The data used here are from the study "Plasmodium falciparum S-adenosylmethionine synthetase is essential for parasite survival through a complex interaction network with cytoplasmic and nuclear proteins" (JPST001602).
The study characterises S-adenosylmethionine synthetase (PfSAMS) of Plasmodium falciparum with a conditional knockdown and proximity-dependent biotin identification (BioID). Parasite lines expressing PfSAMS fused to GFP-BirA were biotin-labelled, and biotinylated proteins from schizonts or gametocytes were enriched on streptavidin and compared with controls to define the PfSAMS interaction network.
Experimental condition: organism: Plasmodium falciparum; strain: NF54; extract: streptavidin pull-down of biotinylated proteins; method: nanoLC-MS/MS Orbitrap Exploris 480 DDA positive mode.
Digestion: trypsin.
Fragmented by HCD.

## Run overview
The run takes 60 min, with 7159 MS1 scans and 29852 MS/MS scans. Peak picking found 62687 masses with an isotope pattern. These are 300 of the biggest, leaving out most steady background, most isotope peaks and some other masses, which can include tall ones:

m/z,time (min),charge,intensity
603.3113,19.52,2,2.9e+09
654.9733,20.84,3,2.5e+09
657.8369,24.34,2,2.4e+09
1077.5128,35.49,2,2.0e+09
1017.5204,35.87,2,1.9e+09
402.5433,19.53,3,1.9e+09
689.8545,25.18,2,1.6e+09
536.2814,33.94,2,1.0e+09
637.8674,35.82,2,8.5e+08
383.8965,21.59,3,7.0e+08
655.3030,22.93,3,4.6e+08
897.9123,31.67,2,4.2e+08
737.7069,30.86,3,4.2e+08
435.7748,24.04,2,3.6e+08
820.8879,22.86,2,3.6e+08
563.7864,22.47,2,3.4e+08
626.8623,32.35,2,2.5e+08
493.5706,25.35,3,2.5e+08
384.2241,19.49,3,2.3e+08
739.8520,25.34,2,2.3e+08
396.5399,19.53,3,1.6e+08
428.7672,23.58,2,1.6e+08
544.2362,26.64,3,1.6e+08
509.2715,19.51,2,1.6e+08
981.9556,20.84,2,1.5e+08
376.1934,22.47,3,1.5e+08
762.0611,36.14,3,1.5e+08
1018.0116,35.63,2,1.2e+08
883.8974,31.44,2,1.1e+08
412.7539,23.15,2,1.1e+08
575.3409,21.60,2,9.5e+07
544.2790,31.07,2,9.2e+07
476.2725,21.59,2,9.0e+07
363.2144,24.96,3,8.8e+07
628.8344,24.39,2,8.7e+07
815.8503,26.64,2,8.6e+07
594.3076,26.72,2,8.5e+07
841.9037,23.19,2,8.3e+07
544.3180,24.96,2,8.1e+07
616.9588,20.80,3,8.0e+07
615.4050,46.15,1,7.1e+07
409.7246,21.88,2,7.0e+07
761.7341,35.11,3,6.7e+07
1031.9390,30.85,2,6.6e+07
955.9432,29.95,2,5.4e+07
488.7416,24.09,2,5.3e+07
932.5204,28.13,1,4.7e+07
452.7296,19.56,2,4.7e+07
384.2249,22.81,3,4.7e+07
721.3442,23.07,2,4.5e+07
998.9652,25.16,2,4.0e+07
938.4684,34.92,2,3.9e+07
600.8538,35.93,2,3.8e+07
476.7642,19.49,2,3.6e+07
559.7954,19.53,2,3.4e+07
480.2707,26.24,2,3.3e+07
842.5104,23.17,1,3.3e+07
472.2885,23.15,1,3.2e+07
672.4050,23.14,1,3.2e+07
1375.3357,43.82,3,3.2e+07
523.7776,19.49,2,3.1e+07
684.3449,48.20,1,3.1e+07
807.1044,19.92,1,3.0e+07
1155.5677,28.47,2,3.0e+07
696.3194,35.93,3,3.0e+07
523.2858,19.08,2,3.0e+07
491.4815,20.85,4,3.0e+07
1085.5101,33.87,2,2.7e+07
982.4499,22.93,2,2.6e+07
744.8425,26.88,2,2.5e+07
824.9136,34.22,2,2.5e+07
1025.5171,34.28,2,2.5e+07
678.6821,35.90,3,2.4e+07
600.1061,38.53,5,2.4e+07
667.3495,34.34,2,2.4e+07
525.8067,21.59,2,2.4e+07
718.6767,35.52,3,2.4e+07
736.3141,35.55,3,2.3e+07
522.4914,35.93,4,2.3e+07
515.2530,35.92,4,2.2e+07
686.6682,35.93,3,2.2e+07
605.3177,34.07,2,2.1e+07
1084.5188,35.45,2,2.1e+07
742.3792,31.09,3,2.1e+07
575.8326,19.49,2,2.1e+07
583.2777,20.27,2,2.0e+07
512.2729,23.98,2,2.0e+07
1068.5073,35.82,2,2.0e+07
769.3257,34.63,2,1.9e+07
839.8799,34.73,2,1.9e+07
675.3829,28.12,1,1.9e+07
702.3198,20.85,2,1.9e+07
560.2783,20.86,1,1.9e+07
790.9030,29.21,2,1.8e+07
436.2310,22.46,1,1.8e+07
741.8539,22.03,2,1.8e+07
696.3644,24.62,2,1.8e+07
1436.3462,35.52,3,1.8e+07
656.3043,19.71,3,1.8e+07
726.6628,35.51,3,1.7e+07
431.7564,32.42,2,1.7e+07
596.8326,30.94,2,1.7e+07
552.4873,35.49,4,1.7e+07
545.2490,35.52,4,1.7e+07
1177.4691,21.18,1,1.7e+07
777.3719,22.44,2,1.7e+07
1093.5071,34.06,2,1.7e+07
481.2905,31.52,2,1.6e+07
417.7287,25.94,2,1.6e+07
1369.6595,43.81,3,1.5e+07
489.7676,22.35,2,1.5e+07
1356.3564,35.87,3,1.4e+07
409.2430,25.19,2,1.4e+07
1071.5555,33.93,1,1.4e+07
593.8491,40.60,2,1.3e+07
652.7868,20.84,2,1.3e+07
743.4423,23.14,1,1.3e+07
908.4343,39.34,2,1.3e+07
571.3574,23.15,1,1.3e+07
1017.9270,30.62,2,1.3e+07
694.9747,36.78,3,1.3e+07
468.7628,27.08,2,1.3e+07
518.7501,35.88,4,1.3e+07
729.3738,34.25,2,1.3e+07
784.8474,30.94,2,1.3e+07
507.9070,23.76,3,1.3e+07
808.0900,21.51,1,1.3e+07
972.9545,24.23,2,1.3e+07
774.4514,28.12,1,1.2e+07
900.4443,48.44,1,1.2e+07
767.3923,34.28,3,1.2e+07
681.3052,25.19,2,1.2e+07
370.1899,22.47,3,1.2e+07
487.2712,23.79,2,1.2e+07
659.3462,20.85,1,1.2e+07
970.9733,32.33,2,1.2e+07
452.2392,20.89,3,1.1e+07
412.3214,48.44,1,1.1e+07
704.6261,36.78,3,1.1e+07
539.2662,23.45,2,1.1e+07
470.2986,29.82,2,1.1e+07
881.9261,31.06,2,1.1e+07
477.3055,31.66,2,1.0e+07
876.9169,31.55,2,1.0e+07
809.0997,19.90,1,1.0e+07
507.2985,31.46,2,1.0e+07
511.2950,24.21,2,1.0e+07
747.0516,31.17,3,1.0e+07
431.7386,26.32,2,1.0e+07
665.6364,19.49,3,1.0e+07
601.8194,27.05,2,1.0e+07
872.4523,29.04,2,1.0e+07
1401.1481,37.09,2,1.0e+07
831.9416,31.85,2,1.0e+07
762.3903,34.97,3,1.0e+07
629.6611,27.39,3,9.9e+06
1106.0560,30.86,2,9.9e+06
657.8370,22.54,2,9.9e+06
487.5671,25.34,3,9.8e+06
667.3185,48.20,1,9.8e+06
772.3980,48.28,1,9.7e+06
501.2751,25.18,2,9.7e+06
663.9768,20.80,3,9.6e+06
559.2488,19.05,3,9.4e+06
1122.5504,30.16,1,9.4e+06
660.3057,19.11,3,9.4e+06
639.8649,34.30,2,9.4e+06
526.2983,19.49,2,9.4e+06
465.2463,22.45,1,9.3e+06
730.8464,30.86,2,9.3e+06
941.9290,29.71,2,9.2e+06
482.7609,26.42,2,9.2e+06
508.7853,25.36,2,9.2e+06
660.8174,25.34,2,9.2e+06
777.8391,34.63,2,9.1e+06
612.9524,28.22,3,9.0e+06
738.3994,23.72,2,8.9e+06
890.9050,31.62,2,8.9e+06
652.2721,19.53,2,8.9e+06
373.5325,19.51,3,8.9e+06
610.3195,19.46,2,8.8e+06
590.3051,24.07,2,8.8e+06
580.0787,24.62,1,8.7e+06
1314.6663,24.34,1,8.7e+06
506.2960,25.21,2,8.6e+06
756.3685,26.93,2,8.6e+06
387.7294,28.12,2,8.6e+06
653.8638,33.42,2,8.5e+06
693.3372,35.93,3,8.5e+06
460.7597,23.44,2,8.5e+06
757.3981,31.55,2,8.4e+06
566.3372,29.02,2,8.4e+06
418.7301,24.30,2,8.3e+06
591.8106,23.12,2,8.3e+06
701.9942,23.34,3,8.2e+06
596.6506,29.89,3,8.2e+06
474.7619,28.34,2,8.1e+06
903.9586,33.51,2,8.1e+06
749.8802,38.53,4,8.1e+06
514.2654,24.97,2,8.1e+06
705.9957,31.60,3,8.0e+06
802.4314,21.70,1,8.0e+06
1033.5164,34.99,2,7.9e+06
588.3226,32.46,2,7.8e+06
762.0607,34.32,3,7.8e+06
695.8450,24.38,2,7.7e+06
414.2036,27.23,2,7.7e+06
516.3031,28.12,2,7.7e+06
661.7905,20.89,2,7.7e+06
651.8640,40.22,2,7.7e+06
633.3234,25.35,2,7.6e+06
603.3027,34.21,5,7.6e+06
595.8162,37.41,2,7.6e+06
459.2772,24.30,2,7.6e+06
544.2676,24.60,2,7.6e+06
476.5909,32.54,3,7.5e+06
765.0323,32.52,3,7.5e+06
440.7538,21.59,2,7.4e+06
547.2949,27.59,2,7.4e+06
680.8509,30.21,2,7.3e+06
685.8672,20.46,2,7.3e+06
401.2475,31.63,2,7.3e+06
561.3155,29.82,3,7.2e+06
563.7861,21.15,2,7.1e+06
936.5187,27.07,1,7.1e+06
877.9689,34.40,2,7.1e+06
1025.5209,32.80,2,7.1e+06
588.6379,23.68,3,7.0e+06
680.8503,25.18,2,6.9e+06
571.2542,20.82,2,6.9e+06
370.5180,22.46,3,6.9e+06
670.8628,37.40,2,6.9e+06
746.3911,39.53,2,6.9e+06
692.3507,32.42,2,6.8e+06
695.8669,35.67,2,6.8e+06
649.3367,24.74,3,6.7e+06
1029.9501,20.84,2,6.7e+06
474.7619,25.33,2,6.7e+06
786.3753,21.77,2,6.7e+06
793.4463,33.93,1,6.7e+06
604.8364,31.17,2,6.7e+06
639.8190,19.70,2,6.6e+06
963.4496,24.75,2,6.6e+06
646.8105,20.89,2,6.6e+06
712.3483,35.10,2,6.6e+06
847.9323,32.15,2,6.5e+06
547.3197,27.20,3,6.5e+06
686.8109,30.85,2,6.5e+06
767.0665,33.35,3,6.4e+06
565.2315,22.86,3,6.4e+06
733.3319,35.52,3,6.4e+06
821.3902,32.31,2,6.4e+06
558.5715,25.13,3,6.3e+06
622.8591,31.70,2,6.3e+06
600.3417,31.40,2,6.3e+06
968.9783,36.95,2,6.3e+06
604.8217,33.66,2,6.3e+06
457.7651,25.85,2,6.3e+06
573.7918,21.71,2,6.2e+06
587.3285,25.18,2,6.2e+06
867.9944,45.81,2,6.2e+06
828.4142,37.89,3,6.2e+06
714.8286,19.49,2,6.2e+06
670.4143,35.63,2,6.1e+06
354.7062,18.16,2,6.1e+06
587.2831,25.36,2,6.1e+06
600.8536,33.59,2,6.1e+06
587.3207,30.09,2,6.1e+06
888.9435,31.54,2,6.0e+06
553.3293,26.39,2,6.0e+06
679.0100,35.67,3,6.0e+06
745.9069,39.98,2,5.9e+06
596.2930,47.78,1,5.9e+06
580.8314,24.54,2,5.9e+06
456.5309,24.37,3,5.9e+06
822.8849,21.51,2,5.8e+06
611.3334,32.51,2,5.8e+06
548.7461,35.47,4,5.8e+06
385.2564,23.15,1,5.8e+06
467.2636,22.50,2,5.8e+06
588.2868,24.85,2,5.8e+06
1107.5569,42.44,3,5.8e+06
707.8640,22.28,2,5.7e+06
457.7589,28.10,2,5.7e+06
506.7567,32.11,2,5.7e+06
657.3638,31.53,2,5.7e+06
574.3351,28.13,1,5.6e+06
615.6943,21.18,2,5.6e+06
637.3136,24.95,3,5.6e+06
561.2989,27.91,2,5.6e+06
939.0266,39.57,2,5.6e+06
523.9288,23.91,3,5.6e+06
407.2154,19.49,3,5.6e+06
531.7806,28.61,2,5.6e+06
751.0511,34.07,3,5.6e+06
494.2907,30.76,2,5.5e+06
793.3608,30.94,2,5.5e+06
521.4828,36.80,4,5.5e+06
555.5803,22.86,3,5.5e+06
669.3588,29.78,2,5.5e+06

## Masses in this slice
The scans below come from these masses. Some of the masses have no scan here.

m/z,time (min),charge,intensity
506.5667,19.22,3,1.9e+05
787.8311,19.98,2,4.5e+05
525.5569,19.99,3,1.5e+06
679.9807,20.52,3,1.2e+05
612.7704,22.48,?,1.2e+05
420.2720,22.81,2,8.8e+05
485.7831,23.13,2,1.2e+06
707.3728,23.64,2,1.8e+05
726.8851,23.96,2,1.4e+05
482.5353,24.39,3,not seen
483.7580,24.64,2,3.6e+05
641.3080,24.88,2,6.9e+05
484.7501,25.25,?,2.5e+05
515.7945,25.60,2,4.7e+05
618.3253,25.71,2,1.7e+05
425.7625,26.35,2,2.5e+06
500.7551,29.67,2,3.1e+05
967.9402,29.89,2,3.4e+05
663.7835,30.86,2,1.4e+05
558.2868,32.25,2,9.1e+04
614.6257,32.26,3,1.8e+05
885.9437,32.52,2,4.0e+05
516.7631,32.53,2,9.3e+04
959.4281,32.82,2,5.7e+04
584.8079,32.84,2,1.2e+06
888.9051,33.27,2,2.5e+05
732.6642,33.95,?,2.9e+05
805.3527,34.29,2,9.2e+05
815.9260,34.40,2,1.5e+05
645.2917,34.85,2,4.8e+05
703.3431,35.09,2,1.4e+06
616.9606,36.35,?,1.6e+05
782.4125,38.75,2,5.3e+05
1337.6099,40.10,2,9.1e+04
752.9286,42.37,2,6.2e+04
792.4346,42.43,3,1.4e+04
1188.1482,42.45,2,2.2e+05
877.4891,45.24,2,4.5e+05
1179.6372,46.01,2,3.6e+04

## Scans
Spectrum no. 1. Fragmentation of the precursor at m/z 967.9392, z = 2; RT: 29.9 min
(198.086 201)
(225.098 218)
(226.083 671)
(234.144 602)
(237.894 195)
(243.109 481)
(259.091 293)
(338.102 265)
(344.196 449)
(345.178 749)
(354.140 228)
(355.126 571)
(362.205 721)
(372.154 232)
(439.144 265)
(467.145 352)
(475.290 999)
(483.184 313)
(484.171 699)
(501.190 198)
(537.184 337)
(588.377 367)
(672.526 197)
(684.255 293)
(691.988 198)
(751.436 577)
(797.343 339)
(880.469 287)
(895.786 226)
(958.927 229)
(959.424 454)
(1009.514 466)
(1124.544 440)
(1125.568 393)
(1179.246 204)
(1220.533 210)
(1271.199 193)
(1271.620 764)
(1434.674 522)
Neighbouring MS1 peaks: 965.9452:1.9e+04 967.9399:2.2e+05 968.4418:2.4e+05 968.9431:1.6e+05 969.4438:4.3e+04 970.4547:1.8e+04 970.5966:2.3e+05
Matched peaks: 234.144 -> y2+; 362.205 -> y3+; 475.290 -> y4+; 588.377 -> y5+; 751.436 -> y6+; 880.469 -> y7+; 1009.514 -> y8+; 1124.544 -> y9+; 1271.620 -> y10+; 1434.674 -> y11+; 243.109 -> b2+; 372.154 -> b3+; 501.190 -> b4+; 344.196 -> y3-H2O+; 345.178 -> y3-NH3+; 225.098 -> b2-H2O+; 226.083 -> b2-NH3+; 354.140 -> b3-H2O+; 355.126 -> b3-NH3+; 483.184 -> b4-H2O+; 484.171 -> b4-NH3+; 958.927 -> parent-H2O++; 959.424 -> parent-NH3++; 259.091 -> internal-EE; 537.184 -> internal-DEEY
Proposed peptides:
- QNEEYFDEEYIIQSK (prob. 0.99)

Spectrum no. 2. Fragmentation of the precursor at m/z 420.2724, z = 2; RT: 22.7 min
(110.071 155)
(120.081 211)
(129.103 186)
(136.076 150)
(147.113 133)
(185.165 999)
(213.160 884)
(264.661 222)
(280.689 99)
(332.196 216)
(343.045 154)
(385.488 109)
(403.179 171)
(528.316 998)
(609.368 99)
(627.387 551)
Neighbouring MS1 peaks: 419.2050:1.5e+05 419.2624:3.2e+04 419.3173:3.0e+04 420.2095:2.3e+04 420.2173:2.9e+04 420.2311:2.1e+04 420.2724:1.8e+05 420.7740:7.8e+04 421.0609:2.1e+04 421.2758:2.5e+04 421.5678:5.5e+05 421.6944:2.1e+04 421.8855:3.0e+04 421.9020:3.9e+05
Matched peaks: 147.113 -> y1+; 332.196 -> y3+; 528.316 -> y5+; 264.661 -> y5++; 627.387 -> y6+; 213.160 -> b2+; 129.103 -> y1-H2O+; 185.165 -> a2+
Proposed peptides:
- VLVPVNAK (prob. 0.98)

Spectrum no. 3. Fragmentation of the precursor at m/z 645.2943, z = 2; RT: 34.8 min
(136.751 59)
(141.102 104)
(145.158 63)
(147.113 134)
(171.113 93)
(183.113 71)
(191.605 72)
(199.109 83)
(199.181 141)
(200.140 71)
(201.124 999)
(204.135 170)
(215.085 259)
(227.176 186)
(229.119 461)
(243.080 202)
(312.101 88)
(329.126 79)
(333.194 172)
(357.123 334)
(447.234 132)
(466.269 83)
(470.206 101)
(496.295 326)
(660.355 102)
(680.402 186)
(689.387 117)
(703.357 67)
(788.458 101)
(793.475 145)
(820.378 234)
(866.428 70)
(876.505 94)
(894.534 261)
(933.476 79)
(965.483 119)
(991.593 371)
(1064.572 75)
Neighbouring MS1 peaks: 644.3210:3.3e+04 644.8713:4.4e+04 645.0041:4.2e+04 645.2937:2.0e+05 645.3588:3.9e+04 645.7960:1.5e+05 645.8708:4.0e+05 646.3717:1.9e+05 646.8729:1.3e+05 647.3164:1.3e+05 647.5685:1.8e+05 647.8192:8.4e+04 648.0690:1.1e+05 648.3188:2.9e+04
Matched peaks: 147.113 -> y1+; 333.194 -> y2+; 447.234 -> y3+; 660.355 -> y5+; 820.378 -> y6+; 933.476 -> y7+; 243.080 -> b2+; 357.123 -> b3+; 470.206 -> b4+; 215.085 -> a2+; 329.126 -> a3+
Proposed peptides:
- C[+39.9949]VNLC[+57.0215]NVNWK (prob. 0.75)

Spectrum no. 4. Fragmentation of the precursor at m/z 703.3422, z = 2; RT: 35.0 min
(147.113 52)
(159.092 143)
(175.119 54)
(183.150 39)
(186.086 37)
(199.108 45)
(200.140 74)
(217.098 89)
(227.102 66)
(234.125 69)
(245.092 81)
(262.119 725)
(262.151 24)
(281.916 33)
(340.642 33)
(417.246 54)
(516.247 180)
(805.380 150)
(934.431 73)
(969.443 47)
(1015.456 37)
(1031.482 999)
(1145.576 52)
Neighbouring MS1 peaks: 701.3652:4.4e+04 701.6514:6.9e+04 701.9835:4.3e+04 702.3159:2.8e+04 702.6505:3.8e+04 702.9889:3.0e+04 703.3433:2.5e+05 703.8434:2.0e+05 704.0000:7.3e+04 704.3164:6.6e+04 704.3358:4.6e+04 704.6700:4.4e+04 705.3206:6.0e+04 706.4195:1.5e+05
Matched peaks: 175.119 -> y1+; 417.246 -> y3+; 805.380 -> y6+; 934.431 -> y7+; 1031.482 -> y8+; 516.247 -> y8++; 262.119 -> b2+; 245.092 -> b2-NH3+; 234.125 -> a2+; 199.108 -> internal-PE-CO; 227.102 -> internal-PE; 159.092 -> immonium W
Proposed peptides:
- FNIPEWSDIER (prob. 0.99)

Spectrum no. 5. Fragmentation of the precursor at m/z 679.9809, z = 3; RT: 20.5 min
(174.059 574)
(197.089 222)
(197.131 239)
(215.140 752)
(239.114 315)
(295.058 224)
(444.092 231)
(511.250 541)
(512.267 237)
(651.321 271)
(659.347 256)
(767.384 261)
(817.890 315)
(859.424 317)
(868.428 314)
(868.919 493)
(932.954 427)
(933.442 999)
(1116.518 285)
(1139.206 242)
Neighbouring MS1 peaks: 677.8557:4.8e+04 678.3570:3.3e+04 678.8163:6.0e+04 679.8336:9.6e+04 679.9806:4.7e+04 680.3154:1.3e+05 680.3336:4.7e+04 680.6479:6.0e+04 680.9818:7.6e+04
Matched peaks: 659.347 -> y10++; 767.384 -> y12++; 817.890 -> y13++; 868.428 -> y14++; 932.954 -> y15++; 174.059 -> b1+; 859.424 -> y14-H2O++; 1116.518 -> b9-H2O+
Proposed peptides:
- [+42.0106]-METTDTKREEQEIEEK (prob. 0.90)

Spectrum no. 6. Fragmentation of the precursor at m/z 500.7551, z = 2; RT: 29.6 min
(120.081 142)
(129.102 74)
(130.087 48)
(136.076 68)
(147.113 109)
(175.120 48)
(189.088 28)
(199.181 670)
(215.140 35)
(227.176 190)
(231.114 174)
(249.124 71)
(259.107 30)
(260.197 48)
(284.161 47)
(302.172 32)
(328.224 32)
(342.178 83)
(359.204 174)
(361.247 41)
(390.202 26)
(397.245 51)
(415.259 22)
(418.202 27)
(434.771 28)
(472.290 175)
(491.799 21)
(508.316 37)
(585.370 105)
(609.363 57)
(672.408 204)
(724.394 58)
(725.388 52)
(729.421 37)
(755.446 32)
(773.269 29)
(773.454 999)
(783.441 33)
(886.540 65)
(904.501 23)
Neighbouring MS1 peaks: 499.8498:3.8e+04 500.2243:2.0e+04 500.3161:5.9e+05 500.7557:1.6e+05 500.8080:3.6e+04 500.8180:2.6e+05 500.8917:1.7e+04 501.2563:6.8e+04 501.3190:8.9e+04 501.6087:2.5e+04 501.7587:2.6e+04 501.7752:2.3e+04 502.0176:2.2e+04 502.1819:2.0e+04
Matched peaks: 147.113 -> y1+; 260.197 -> y2+; 361.247 -> y3+; 508.316 -> y4+; 609.363 -> y5+; 724.394 -> y6+; 129.102 -> y1-H2O+; 130.087 -> y1-NH3+; 259.107 -> b2-H2O+; 249.124 -> a2+; 120.081 -> immonium F
Proposed peptides:
- EFDTFTLK (prob. 0.99)
Apparently also in the isolation window: IITSILPSR, charge 2, m/z 500.32; its peaks: 175.120 -> y1+; 227.176 -> b2+; 328.224 -> b3+; 359.204 -> y3+; 415.259 -> b4+; 472.290 -> y4+; 672.408 -> y6+; 773.454 -> y7+; 886.540 -> y8+

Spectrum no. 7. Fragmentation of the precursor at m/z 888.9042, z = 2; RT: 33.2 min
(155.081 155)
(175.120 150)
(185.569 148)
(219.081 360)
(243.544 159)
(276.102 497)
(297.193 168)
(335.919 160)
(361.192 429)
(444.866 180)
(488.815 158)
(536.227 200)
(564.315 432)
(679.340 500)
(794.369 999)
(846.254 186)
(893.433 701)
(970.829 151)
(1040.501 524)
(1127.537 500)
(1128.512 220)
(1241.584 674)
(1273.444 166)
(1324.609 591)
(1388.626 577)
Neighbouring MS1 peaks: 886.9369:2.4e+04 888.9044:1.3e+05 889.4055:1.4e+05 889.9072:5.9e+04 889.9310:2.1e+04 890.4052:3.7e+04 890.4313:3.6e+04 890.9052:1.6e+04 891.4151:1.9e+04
Matched peaks: no ion series assigned
Proposed peptides: none found

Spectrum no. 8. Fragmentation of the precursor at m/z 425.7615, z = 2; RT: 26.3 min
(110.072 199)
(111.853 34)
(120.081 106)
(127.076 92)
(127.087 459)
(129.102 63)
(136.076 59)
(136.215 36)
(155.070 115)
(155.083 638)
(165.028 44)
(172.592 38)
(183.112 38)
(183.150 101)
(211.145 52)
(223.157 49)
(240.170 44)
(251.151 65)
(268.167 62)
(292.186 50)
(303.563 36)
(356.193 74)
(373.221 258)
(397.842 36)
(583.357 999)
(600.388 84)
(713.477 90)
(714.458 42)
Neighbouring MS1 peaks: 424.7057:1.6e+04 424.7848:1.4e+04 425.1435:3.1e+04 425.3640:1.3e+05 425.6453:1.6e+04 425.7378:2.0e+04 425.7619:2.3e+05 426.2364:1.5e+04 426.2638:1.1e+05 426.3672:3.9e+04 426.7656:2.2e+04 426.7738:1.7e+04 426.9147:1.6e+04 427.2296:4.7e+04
Matched peaks: no ion series assigned
Proposed peptides: none found

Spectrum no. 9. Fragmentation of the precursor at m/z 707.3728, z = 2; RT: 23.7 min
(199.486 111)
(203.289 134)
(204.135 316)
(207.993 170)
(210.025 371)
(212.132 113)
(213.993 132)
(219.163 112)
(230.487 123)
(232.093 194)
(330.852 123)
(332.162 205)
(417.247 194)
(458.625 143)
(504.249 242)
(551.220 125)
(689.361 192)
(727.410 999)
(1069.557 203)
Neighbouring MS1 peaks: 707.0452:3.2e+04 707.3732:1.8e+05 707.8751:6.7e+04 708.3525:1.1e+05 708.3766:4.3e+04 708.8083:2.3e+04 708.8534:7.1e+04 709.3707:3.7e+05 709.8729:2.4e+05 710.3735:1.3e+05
Matched peaks: 417.247 -> y4+; 727.410 -> y7+; 1069.557 -> y10+; 232.093 -> b3+
Proposed peptides:
- SGSLENVPNVGVNK (prob. 0.90)

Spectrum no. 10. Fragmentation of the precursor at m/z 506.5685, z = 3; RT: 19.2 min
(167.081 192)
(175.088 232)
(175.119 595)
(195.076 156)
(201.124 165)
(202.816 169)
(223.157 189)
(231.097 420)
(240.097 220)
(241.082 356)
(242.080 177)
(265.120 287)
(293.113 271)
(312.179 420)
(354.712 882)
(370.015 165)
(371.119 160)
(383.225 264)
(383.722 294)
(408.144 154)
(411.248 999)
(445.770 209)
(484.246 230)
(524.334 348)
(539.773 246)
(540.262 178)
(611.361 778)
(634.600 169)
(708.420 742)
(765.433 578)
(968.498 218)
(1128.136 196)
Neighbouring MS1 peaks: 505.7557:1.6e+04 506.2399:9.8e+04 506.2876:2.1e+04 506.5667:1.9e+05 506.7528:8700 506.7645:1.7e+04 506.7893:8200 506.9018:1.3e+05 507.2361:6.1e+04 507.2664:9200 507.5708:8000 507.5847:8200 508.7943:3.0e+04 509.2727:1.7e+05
Matched peaks: 175.119 -> y1+; 312.179 -> y2+; 411.248 -> y3+; 524.334 -> y4+; 611.361 -> y5+; 708.420 -> y6+; 354.712 -> y6++; 765.433 -> y7+; 383.225 -> y7++; 484.246 -> y9++; 539.773 -> y10-H2O++; 540.262 -> y10-NH3++; 241.082 -> b2-H2O+; 231.097 -> a2+; 201.124 -> internal-SI; 265.120 -> internal-EY-CO; 293.113 -> internal-EY; 408.144 -> internal-YED
Proposed peptides:
- EEYEDSGPSIVHR (prob. 0.80)
- EEYDESGPSIVHR (prob. 0.20)

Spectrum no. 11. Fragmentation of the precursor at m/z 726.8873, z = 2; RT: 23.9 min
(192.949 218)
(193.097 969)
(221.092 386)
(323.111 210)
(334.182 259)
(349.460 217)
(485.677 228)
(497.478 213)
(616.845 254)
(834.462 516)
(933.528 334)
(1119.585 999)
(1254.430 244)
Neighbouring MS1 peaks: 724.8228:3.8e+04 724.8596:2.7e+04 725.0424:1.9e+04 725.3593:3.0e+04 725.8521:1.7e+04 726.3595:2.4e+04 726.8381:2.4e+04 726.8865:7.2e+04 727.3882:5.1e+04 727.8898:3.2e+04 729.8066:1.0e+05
Matched peaks: 834.462 -> y7+; 933.528 -> y8+; 1119.585 -> y10+; 616.845 -> y11++; 221.092 -> b2+; 334.182 -> b3+; 193.097 -> a2+
Proposed peptides:
- GYLGEVESETIKK (prob. 0.90)

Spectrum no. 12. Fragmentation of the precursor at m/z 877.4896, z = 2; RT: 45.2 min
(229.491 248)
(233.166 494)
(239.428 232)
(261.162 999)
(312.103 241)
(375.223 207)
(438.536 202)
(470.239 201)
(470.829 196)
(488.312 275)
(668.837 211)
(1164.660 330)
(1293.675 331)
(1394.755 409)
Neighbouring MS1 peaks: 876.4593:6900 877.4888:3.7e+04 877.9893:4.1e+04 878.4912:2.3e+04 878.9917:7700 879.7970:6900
Matched peaks: 375.223 -> y3+; 488.312 -> y4+; 1164.660 -> y10+; 1394.755 -> y12+; 261.162 -> b2+; 233.166 -> a2+
Proposed peptides:
- LFVTEGTLEYLLLDK (prob. 0.90)

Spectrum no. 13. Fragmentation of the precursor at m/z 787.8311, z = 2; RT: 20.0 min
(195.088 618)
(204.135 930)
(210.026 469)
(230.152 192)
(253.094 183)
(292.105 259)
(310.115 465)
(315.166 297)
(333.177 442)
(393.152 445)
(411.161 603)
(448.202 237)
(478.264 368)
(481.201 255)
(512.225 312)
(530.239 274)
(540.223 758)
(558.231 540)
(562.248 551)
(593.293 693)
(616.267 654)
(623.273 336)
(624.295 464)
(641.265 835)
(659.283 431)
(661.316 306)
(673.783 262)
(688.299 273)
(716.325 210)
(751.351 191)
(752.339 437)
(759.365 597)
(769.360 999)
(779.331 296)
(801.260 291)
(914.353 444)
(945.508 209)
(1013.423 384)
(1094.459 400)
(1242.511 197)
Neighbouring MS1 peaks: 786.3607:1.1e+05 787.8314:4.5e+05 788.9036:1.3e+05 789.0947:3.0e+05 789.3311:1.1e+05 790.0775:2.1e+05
Matched peaks: 204.135 -> y2+; 333.177 -> y3+; 448.202 -> y4+; 562.248 -> y5+; 661.316 -> y6+; 1094.459 -> y9+; 616.267 -> y10++; 673.783 -> y11++; 481.201 -> b4+; 801.260 -> b6+; 914.353 -> b7+; 1013.423 -> b8+; 1242.511 -> b10+; 315.166 -> y3-H2O+; 779.331 -> parent-NH3++
Proposed peptides:
- DLDHC[+57.0215]C[+57.0215]LVNDEGK (prob. 0.99)

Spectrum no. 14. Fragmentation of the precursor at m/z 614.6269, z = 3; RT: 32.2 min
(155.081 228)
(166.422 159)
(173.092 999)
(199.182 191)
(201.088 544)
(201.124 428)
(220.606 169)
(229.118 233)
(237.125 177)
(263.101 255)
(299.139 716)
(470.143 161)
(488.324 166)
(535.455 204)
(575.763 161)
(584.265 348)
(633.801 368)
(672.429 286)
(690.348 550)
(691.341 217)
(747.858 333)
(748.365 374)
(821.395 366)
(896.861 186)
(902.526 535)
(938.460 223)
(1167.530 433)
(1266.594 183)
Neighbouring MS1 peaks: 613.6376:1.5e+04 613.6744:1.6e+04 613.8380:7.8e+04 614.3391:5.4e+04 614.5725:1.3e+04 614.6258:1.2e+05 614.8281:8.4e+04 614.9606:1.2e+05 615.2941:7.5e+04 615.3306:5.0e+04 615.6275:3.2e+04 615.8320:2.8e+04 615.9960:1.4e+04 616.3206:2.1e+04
Matched peaks: 690.348 -> y5+; 938.460 -> y7+; 1167.530 -> y9+; 584.265 -> y9++; 1266.594 -> y10+; 633.801 -> y10++; 747.858 -> y12++; 821.395 -> y13++; 201.088 -> b2+; 575.763 -> y9-NH3++; 173.092 -> a2+; 201.124 -> internal-DI-CO; 229.118 -> internal-DI; 263.101 -> internal-FD; 748.365 -> y12++ isotope
Proposed peptides:
- AEFDIVNDFTREEEK (prob. 0.90)

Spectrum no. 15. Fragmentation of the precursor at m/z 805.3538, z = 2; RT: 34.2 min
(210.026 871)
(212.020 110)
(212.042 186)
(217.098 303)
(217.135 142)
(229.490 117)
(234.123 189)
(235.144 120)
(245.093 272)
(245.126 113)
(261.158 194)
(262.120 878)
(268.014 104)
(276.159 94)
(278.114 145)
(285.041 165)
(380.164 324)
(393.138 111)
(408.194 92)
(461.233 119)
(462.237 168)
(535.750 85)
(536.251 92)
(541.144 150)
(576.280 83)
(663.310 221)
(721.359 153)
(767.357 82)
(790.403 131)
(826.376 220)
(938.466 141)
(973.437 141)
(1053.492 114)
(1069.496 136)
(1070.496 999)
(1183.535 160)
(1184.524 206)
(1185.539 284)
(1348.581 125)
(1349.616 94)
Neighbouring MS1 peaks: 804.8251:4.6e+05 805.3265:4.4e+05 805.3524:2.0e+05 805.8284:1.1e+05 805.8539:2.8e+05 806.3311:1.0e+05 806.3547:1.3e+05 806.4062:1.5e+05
Matched peaks: 276.159 -> y2+; 462.237 -> y3+; 576.280 -> y4+; 663.310 -> y5+; 826.376 -> y6+; 973.437 -> y7+; 1070.496 -> y8+; 535.750 -> y8++; 1185.539 -> y9+; 1348.581 -> y10+; 262.120 -> b2+; 245.093 -> b2-NH3+; 234.123 -> a2+; 278.114 -> internal-NY; 408.194 -> internal-PFY; 536.251 -> y8++ isotope
Proposed peptides:
- FNYDPFYSNWEK (prob. 0.99)

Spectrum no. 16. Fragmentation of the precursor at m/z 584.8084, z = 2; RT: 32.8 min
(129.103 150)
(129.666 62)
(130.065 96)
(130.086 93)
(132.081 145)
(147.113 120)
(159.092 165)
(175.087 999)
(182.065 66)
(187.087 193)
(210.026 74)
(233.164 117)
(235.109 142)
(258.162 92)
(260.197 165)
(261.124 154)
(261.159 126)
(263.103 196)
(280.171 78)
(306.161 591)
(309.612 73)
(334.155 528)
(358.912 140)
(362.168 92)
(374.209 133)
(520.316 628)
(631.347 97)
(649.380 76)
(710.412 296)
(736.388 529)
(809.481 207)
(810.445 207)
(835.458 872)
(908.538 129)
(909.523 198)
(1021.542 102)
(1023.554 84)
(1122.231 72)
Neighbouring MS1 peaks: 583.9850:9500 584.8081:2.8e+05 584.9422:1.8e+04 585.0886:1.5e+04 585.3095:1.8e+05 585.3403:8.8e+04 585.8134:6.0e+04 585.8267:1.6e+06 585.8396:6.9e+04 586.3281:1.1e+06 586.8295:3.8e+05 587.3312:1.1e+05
Matched peaks: 147.113 -> y1+; 260.197 -> y2+; 520.316 -> y4+; 736.388 -> y6+; 835.458 -> y7+; 1021.542 -> y8+; 334.155 -> b2+; 129.103 -> y1-H2O+; 130.086 -> y1-NH3+; 631.347 -> y5-H2O+; 306.161 -> a2+; 261.124 -> internal-PY; 374.209 -> internal-PYL; 159.092 -> immonium W
Proposed peptides:
- FWVSEPYLK (prob. 0.99)

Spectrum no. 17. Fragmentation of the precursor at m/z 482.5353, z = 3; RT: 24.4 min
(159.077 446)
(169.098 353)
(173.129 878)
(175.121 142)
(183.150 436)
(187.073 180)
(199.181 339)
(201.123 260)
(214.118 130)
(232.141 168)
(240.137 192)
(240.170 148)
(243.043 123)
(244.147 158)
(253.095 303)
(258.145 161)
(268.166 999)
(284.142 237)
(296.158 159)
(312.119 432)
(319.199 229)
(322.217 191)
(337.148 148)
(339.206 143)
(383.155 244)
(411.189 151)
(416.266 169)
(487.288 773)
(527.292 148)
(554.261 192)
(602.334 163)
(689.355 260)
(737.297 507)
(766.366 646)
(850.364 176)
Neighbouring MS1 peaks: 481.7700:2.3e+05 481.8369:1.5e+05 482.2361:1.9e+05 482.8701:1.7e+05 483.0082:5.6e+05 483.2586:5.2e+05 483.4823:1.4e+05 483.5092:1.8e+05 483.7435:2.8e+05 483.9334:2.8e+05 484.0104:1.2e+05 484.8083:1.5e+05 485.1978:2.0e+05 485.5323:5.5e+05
Matched peaks: no ion series assigned
Proposed peptides: no reliable match

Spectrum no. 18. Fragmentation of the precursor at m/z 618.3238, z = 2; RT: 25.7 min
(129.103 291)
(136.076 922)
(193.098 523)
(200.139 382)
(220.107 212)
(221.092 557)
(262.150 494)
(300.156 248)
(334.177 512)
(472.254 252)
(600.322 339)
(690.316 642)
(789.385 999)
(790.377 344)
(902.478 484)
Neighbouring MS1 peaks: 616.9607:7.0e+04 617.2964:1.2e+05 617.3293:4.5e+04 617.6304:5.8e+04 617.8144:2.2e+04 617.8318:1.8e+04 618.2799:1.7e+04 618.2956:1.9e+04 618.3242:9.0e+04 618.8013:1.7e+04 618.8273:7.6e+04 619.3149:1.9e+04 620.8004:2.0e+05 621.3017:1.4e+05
Matched peaks: 262.150 -> y2+; 690.316 -> y7+; 789.385 -> y8+; 902.478 -> y9+; 221.092 -> b2+; 334.177 -> b3+; 193.098 -> a2+; 136.076 -> immonium Y
Proposed peptides:
- GYLIVANAGDSR (prob. 0.90)

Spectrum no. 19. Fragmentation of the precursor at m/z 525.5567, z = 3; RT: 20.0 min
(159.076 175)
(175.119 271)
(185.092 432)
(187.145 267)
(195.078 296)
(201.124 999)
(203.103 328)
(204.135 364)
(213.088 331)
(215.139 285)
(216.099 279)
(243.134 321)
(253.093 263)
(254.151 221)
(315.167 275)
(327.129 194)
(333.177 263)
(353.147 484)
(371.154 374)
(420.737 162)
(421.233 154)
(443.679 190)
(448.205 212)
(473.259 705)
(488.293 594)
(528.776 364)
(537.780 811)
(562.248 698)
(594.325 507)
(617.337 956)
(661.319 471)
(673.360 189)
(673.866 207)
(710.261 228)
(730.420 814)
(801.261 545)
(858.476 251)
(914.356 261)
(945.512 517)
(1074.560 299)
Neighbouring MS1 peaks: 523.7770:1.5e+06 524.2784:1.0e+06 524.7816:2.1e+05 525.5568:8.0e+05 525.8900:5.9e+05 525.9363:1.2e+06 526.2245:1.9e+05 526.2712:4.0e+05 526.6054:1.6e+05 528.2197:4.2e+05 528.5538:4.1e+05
The same neutral mass as scan 13, in a different charge state and at about the same time. Shared peaks include scan 13's b6+, b7+, y2+, y3+, y4+, y5+ and y6+.
Matched peaks: 204.135 -> y2+; 333.177 -> y3+; 448.205 -> y4+; 562.248 -> y5+; 661.319 -> y6+; 801.261 -> b6+; 914.356 -> b7+; 315.167 -> y3-H2O+; 201.124 -> a2+
Proposed peptides:
- DLDHC[+57.0215]C[+57.0215]LVNDEGK (prob. 0.99)
Apparently also in the isolation window: ETGTLESQLEANKR, charge 3, m/z 525.94; its peaks: 175.119 -> y1+; 488.293 -> y4+; 617.337 -> y5+; 730.420 -> y6+; 858.476 -> y7+; 945.512 -> y8+; 1074.560 -> y9+

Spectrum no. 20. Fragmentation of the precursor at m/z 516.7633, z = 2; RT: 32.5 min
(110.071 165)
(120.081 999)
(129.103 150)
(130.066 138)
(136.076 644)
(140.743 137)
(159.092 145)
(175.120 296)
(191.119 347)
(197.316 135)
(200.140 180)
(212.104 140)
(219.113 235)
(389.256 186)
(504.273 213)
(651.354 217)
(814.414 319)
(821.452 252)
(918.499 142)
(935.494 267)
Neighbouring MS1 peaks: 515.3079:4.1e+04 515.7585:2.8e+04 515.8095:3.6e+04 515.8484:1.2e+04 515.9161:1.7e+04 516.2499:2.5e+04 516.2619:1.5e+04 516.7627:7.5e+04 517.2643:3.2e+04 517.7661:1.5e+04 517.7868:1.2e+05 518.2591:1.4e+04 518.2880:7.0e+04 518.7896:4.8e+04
Matched peaks: 175.120 -> y1+; 389.256 -> y3+; 504.273 -> y4+; 651.354 -> y5+; 814.414 -> y6+; 219.113 -> b2+; 191.119 -> a2+; 120.081 -> immonium F; 136.076 -> immonium Y
Proposed peptides:
- FAYFDLTR (prob. 0.99)

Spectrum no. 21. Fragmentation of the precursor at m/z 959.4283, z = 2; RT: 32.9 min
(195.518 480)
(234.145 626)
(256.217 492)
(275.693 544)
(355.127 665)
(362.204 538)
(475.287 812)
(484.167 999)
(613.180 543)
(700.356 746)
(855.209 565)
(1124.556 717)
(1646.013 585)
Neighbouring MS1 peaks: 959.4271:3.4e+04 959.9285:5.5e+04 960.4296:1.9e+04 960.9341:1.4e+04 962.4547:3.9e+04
Relative to scan 1, the neutral mass is about 17.02 Da lighter. Recurring here: that scan's y2+, y3+, y4+ and y9+. Shifted by that mass: scan 1's b3+ to 355.127, b4+ to 484.167.
Matched peaks: 234.145 -> y2+; 362.204 -> y3+; 475.287 -> y4+; 1124.556 -> y9+; 355.127 -> b3+; 484.167 -> b4+
Proposed peptides:
- [-17.0265]-QNEEYFDEEYIIQSK (prob. 0.90)

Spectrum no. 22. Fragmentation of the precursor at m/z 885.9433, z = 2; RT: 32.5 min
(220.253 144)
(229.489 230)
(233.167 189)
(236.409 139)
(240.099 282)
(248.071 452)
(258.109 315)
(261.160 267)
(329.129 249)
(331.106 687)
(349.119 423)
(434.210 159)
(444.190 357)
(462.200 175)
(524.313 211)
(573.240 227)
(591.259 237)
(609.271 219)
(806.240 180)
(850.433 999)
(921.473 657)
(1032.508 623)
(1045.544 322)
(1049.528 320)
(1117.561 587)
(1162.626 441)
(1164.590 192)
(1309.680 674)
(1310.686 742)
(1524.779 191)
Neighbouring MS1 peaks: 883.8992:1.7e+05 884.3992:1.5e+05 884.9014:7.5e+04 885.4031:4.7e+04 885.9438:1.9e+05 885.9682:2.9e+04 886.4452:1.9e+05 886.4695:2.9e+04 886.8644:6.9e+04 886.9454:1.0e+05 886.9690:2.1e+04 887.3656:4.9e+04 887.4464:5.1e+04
Matched peaks: 524.313 -> y4+; 850.433 -> y7+; 921.473 -> y8+; 1049.528 -> y9+; 1162.626 -> y10+; 1309.680 -> y11+; 248.071 -> b2+; 349.119 -> b3+; 462.200 -> b4+; 609.271 -> b5+; 1032.508 -> y9-NH3+; 331.106 -> b3-H2O+; 444.190 -> b4-H2O+; 591.259 -> b5-H2O+; 434.210 -> a4+; 233.167 -> internal-IF-CO; 261.160 -> internal-IF; 1310.686 -> y11+ isotope
Proposed peptides:
- SC[+57.0215]TIFIQAPNDYTIK (prob. 0.99)

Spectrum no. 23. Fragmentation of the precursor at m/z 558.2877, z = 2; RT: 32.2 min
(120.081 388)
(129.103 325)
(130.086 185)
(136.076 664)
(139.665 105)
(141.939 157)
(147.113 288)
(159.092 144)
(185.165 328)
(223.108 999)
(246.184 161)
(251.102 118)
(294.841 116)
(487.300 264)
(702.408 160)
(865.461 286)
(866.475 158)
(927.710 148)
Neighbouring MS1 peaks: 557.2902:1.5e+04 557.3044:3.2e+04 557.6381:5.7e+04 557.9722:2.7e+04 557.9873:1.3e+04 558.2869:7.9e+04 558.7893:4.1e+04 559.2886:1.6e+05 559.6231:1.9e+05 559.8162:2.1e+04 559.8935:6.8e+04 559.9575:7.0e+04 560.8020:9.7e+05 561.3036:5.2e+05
Matched peaks: 147.113 -> y1+; 246.184 -> y2+; 702.408 -> y6+; 865.461 -> y7+; 251.102 -> b2+; 129.103 -> y1-H2O+; 130.086 -> y1-NH3+; 223.108 -> a2+; 136.076 -> immonium Y
Proposed peptides:
- SYYDILDVK (prob. 0.99)

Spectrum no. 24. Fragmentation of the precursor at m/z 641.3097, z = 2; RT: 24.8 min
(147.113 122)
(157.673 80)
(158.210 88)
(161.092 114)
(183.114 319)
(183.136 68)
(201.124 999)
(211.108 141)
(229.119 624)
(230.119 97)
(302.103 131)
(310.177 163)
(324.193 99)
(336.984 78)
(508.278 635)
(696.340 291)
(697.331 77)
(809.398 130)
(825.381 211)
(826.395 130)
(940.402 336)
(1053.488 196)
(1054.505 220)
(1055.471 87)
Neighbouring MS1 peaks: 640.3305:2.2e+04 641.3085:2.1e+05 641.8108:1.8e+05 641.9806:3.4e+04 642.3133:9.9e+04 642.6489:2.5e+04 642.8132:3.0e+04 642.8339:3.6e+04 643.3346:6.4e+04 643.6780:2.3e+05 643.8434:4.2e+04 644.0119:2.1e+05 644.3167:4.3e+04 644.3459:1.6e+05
Matched peaks: 147.113 -> y1+; 310.177 -> y2+; 508.278 -> y4+; 696.340 -> y6+; 825.381 -> y7+; 940.402 -> y8+; 1053.488 -> y9+; 229.119 -> b2+; 211.108 -> b2-H2O+; 324.193 -> b3-H2O+; 201.124 -> a2+
Proposed peptides:
- EVLDEGMPTYK (prob. 0.99)

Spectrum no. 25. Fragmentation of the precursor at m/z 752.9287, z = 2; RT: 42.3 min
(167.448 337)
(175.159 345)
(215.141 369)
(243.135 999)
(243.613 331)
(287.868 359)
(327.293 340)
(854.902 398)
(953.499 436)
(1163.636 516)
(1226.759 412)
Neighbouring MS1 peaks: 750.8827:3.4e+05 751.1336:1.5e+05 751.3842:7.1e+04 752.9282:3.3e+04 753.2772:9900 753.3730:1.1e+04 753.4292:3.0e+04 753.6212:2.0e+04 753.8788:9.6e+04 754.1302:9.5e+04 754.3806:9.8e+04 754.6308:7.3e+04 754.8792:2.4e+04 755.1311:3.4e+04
Matched peaks: 953.499 -> y8+; 1163.636 -> y10+; 243.135 -> b2+; 215.141 -> a2+
Proposed peptides:
- IEVPLGC[+57.0215]LYTVLK (prob. 0.90)

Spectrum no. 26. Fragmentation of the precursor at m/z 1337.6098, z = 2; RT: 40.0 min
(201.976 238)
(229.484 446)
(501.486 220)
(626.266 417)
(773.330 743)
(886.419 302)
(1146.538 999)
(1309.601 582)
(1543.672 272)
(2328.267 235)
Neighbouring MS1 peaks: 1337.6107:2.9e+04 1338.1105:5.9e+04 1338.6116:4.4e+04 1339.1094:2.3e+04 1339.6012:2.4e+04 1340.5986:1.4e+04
Matched peaks: 626.266 -> y5+; 773.330 -> y6+; 886.419 -> y7+; 1146.538 -> y9+; 1309.601 -> y10+
Proposed peptides:
- EITDSATGEVQYAYPYIFGFDC[+57.0215]K (prob. 0.90)

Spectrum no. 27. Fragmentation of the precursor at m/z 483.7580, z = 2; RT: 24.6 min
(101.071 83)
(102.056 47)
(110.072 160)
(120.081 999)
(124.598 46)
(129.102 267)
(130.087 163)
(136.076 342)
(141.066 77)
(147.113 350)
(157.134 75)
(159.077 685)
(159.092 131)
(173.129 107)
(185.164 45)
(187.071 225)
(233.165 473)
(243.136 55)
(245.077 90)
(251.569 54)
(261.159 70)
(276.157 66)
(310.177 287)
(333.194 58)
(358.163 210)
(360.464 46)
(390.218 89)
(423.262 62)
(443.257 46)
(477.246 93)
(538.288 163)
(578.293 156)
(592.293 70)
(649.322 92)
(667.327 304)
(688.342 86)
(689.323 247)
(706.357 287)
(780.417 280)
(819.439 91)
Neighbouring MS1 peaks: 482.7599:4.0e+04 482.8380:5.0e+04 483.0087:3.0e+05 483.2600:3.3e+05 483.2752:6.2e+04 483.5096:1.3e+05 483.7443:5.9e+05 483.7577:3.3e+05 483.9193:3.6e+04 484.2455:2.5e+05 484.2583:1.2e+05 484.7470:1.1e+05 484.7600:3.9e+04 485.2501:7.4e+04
Matched peaks: 147.113 -> y1+; 333.194 -> y2+; 390.218 -> y3+; 477.246 -> y4+; 578.293 -> y5+; 706.357 -> y6+; 819.439 -> y7+; 261.159 -> b2+; 129.102 -> y1-H2O+; 130.087 -> y1-NH3+; 688.342 -> y6-H2O+; 689.323 -> y6-NH3+; 233.165 -> a2+; 101.071 -> immonium Q; 120.081 -> immonium F; 159.092 -> immonium W
Proposed peptides:
- FLQTSGWK (prob. 0.99)

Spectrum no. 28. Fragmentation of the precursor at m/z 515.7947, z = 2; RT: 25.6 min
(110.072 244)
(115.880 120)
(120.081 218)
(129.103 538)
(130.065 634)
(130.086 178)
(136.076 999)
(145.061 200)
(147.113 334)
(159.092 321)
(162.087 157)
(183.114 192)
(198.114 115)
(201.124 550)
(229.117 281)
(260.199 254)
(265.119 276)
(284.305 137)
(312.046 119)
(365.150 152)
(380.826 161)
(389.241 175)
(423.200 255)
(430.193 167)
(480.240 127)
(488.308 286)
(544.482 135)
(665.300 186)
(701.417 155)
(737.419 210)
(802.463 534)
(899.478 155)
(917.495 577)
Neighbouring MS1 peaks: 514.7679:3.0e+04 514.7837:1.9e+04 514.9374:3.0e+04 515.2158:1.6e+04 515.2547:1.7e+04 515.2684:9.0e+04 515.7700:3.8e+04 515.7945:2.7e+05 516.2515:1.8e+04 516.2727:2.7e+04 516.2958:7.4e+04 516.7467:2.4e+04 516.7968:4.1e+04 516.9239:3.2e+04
Matched peaks: 147.113 -> y1+; 260.199 -> y2+; 389.241 -> y3+; 488.308 -> y4+; 701.417 -> y6+; 802.463 -> y7+; 917.495 -> y8+; 229.117 -> b2+; 129.103 -> y1-H2O+; 130.086 -> y1-NH3+; 899.478 -> y8-H2O+; 201.124 -> a2+; 430.193 -> internal-DTNV
Proposed peptides:
- IDTNVVELK (prob. 0.99)

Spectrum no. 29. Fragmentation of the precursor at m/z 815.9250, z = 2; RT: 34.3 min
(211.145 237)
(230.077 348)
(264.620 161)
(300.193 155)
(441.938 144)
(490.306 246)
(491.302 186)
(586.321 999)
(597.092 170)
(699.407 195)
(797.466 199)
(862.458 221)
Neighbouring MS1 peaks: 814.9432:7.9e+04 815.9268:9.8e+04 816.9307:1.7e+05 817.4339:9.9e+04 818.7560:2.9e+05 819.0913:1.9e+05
Matched peaks: 586.321 -> y5+; 699.407 -> y6+; 862.458 -> y7+; 230.077 -> b2+; 211.145 -> internal-IP
Proposed peptides:
- DNNVNVIYIPLDNK (prob. 0.90)

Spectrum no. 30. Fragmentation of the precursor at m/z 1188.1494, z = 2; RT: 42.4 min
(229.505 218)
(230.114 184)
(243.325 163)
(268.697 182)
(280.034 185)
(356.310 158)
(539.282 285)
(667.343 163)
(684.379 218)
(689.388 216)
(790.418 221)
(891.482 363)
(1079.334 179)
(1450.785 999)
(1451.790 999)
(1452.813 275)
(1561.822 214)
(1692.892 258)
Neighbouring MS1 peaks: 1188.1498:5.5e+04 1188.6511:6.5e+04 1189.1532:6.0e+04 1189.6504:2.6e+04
Matched peaks: 689.388 -> y6+; 891.482 -> y8+; 1450.785 -> y13+; 230.114 -> b2+; 684.379 -> b6+; 1561.822 -> y14-NH3+; 539.282 -> b5-NH3+; 667.343 -> b6-NH3+; 1451.790 -> y13+ isotope
Proposed peptides:
- QTVNLQLQPYSLVTTLNSDLK (prob. 0.90)

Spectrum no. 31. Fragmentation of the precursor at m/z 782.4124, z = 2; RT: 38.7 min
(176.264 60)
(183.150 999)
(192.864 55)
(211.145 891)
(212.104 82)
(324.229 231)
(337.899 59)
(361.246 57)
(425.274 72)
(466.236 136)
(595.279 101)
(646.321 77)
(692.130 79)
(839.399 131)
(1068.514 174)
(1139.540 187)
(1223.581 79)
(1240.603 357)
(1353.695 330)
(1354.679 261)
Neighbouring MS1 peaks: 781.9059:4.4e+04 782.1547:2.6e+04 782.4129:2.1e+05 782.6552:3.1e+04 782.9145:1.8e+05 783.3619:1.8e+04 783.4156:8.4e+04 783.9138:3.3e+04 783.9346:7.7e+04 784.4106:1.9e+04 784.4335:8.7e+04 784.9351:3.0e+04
Matched peaks: 466.236 -> y4+; 595.279 -> y5+; 839.399 -> y7+; 1068.514 -> y9+; 1139.540 -> y10+; 1240.603 -> y11+; 1353.695 -> y12+; 211.145 -> b2+; 324.229 -> b3+; 425.274 -> b4+; 1223.581 -> y11-NH3+; 183.150 -> a2+
Proposed peptides:
- PIITATQMLESMTK (prob. 0.99)

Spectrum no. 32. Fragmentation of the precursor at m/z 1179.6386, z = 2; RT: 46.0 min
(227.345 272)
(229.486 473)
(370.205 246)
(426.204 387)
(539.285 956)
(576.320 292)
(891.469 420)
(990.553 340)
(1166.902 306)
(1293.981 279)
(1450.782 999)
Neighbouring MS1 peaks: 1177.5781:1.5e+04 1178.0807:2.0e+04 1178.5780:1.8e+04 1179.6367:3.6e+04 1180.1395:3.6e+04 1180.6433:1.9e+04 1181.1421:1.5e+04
Matched peaks: 891.469 -> y8+; 990.553 -> y9+; 1450.782 -> y13+; 426.204 -> b4+; 539.285 -> b5+
Proposed peptides:
- [-17.0265]-QTVNLQLQPYSLVTTLNSDLK (prob. 0.90)

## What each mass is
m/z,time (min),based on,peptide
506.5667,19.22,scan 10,EEYEDSGPSIVHR (uncertain)
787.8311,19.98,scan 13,DLDHC[+57.0215]C[+57.0215]LVNDEGK
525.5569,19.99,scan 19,DLDHC[+57.0215]C[+57.0215]LVNDEGK
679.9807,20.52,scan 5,[+42.0106]-METTDTKREEQEIEEK
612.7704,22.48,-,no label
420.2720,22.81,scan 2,VLVPVNAK
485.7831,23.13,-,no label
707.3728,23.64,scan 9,SGSLENVPNVGVNK
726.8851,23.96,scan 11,GYLGEVESETIKK
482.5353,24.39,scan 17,no label
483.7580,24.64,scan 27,FLQTSGWK
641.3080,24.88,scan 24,EVLDEGMPTYK
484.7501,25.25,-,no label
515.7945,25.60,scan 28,IDTNVVELK
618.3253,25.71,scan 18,GYLIVANAGDSR
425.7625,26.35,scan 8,no label
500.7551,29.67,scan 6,EFDTFTLK
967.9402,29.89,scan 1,QNEEYFDEEYIIQSK
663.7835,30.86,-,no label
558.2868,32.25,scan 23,SYYDILDVK
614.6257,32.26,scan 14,AEFDIVNDFTREEEK
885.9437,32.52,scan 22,SC[+57.0215]TIFIQAPNDYTIK
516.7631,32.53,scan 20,FAYFDLTR
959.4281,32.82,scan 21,[-17.0265]-QNEEYFDEEYIIQSK
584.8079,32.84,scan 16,FWVSEPYLK
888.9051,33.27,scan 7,no label
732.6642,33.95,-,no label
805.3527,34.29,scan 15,FNYDPFYSNWEK
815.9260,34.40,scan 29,DNNVNVIYIPLDNK
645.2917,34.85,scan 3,C[+39.9949]VNLC[+57.0215]NVNWK (uncertain)
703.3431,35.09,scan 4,FNIPEWSDIER
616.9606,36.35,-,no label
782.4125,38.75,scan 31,PIITATQMLESMTK
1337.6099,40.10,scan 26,EITDSATGEVQYAYPYIFGFDC[+57.0215]K
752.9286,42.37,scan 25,IEVPLGC[+57.0215]LYTVLK
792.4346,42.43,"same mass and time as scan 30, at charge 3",QTVNLQLQPYSLVTTLNSDLK
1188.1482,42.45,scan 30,QTVNLQLQPYSLVTTLNSDLK
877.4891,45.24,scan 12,LFVTEGTLEYLLLDK
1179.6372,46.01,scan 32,[-17.0265]-QTVNLQLQPYSLVTTLNSDLK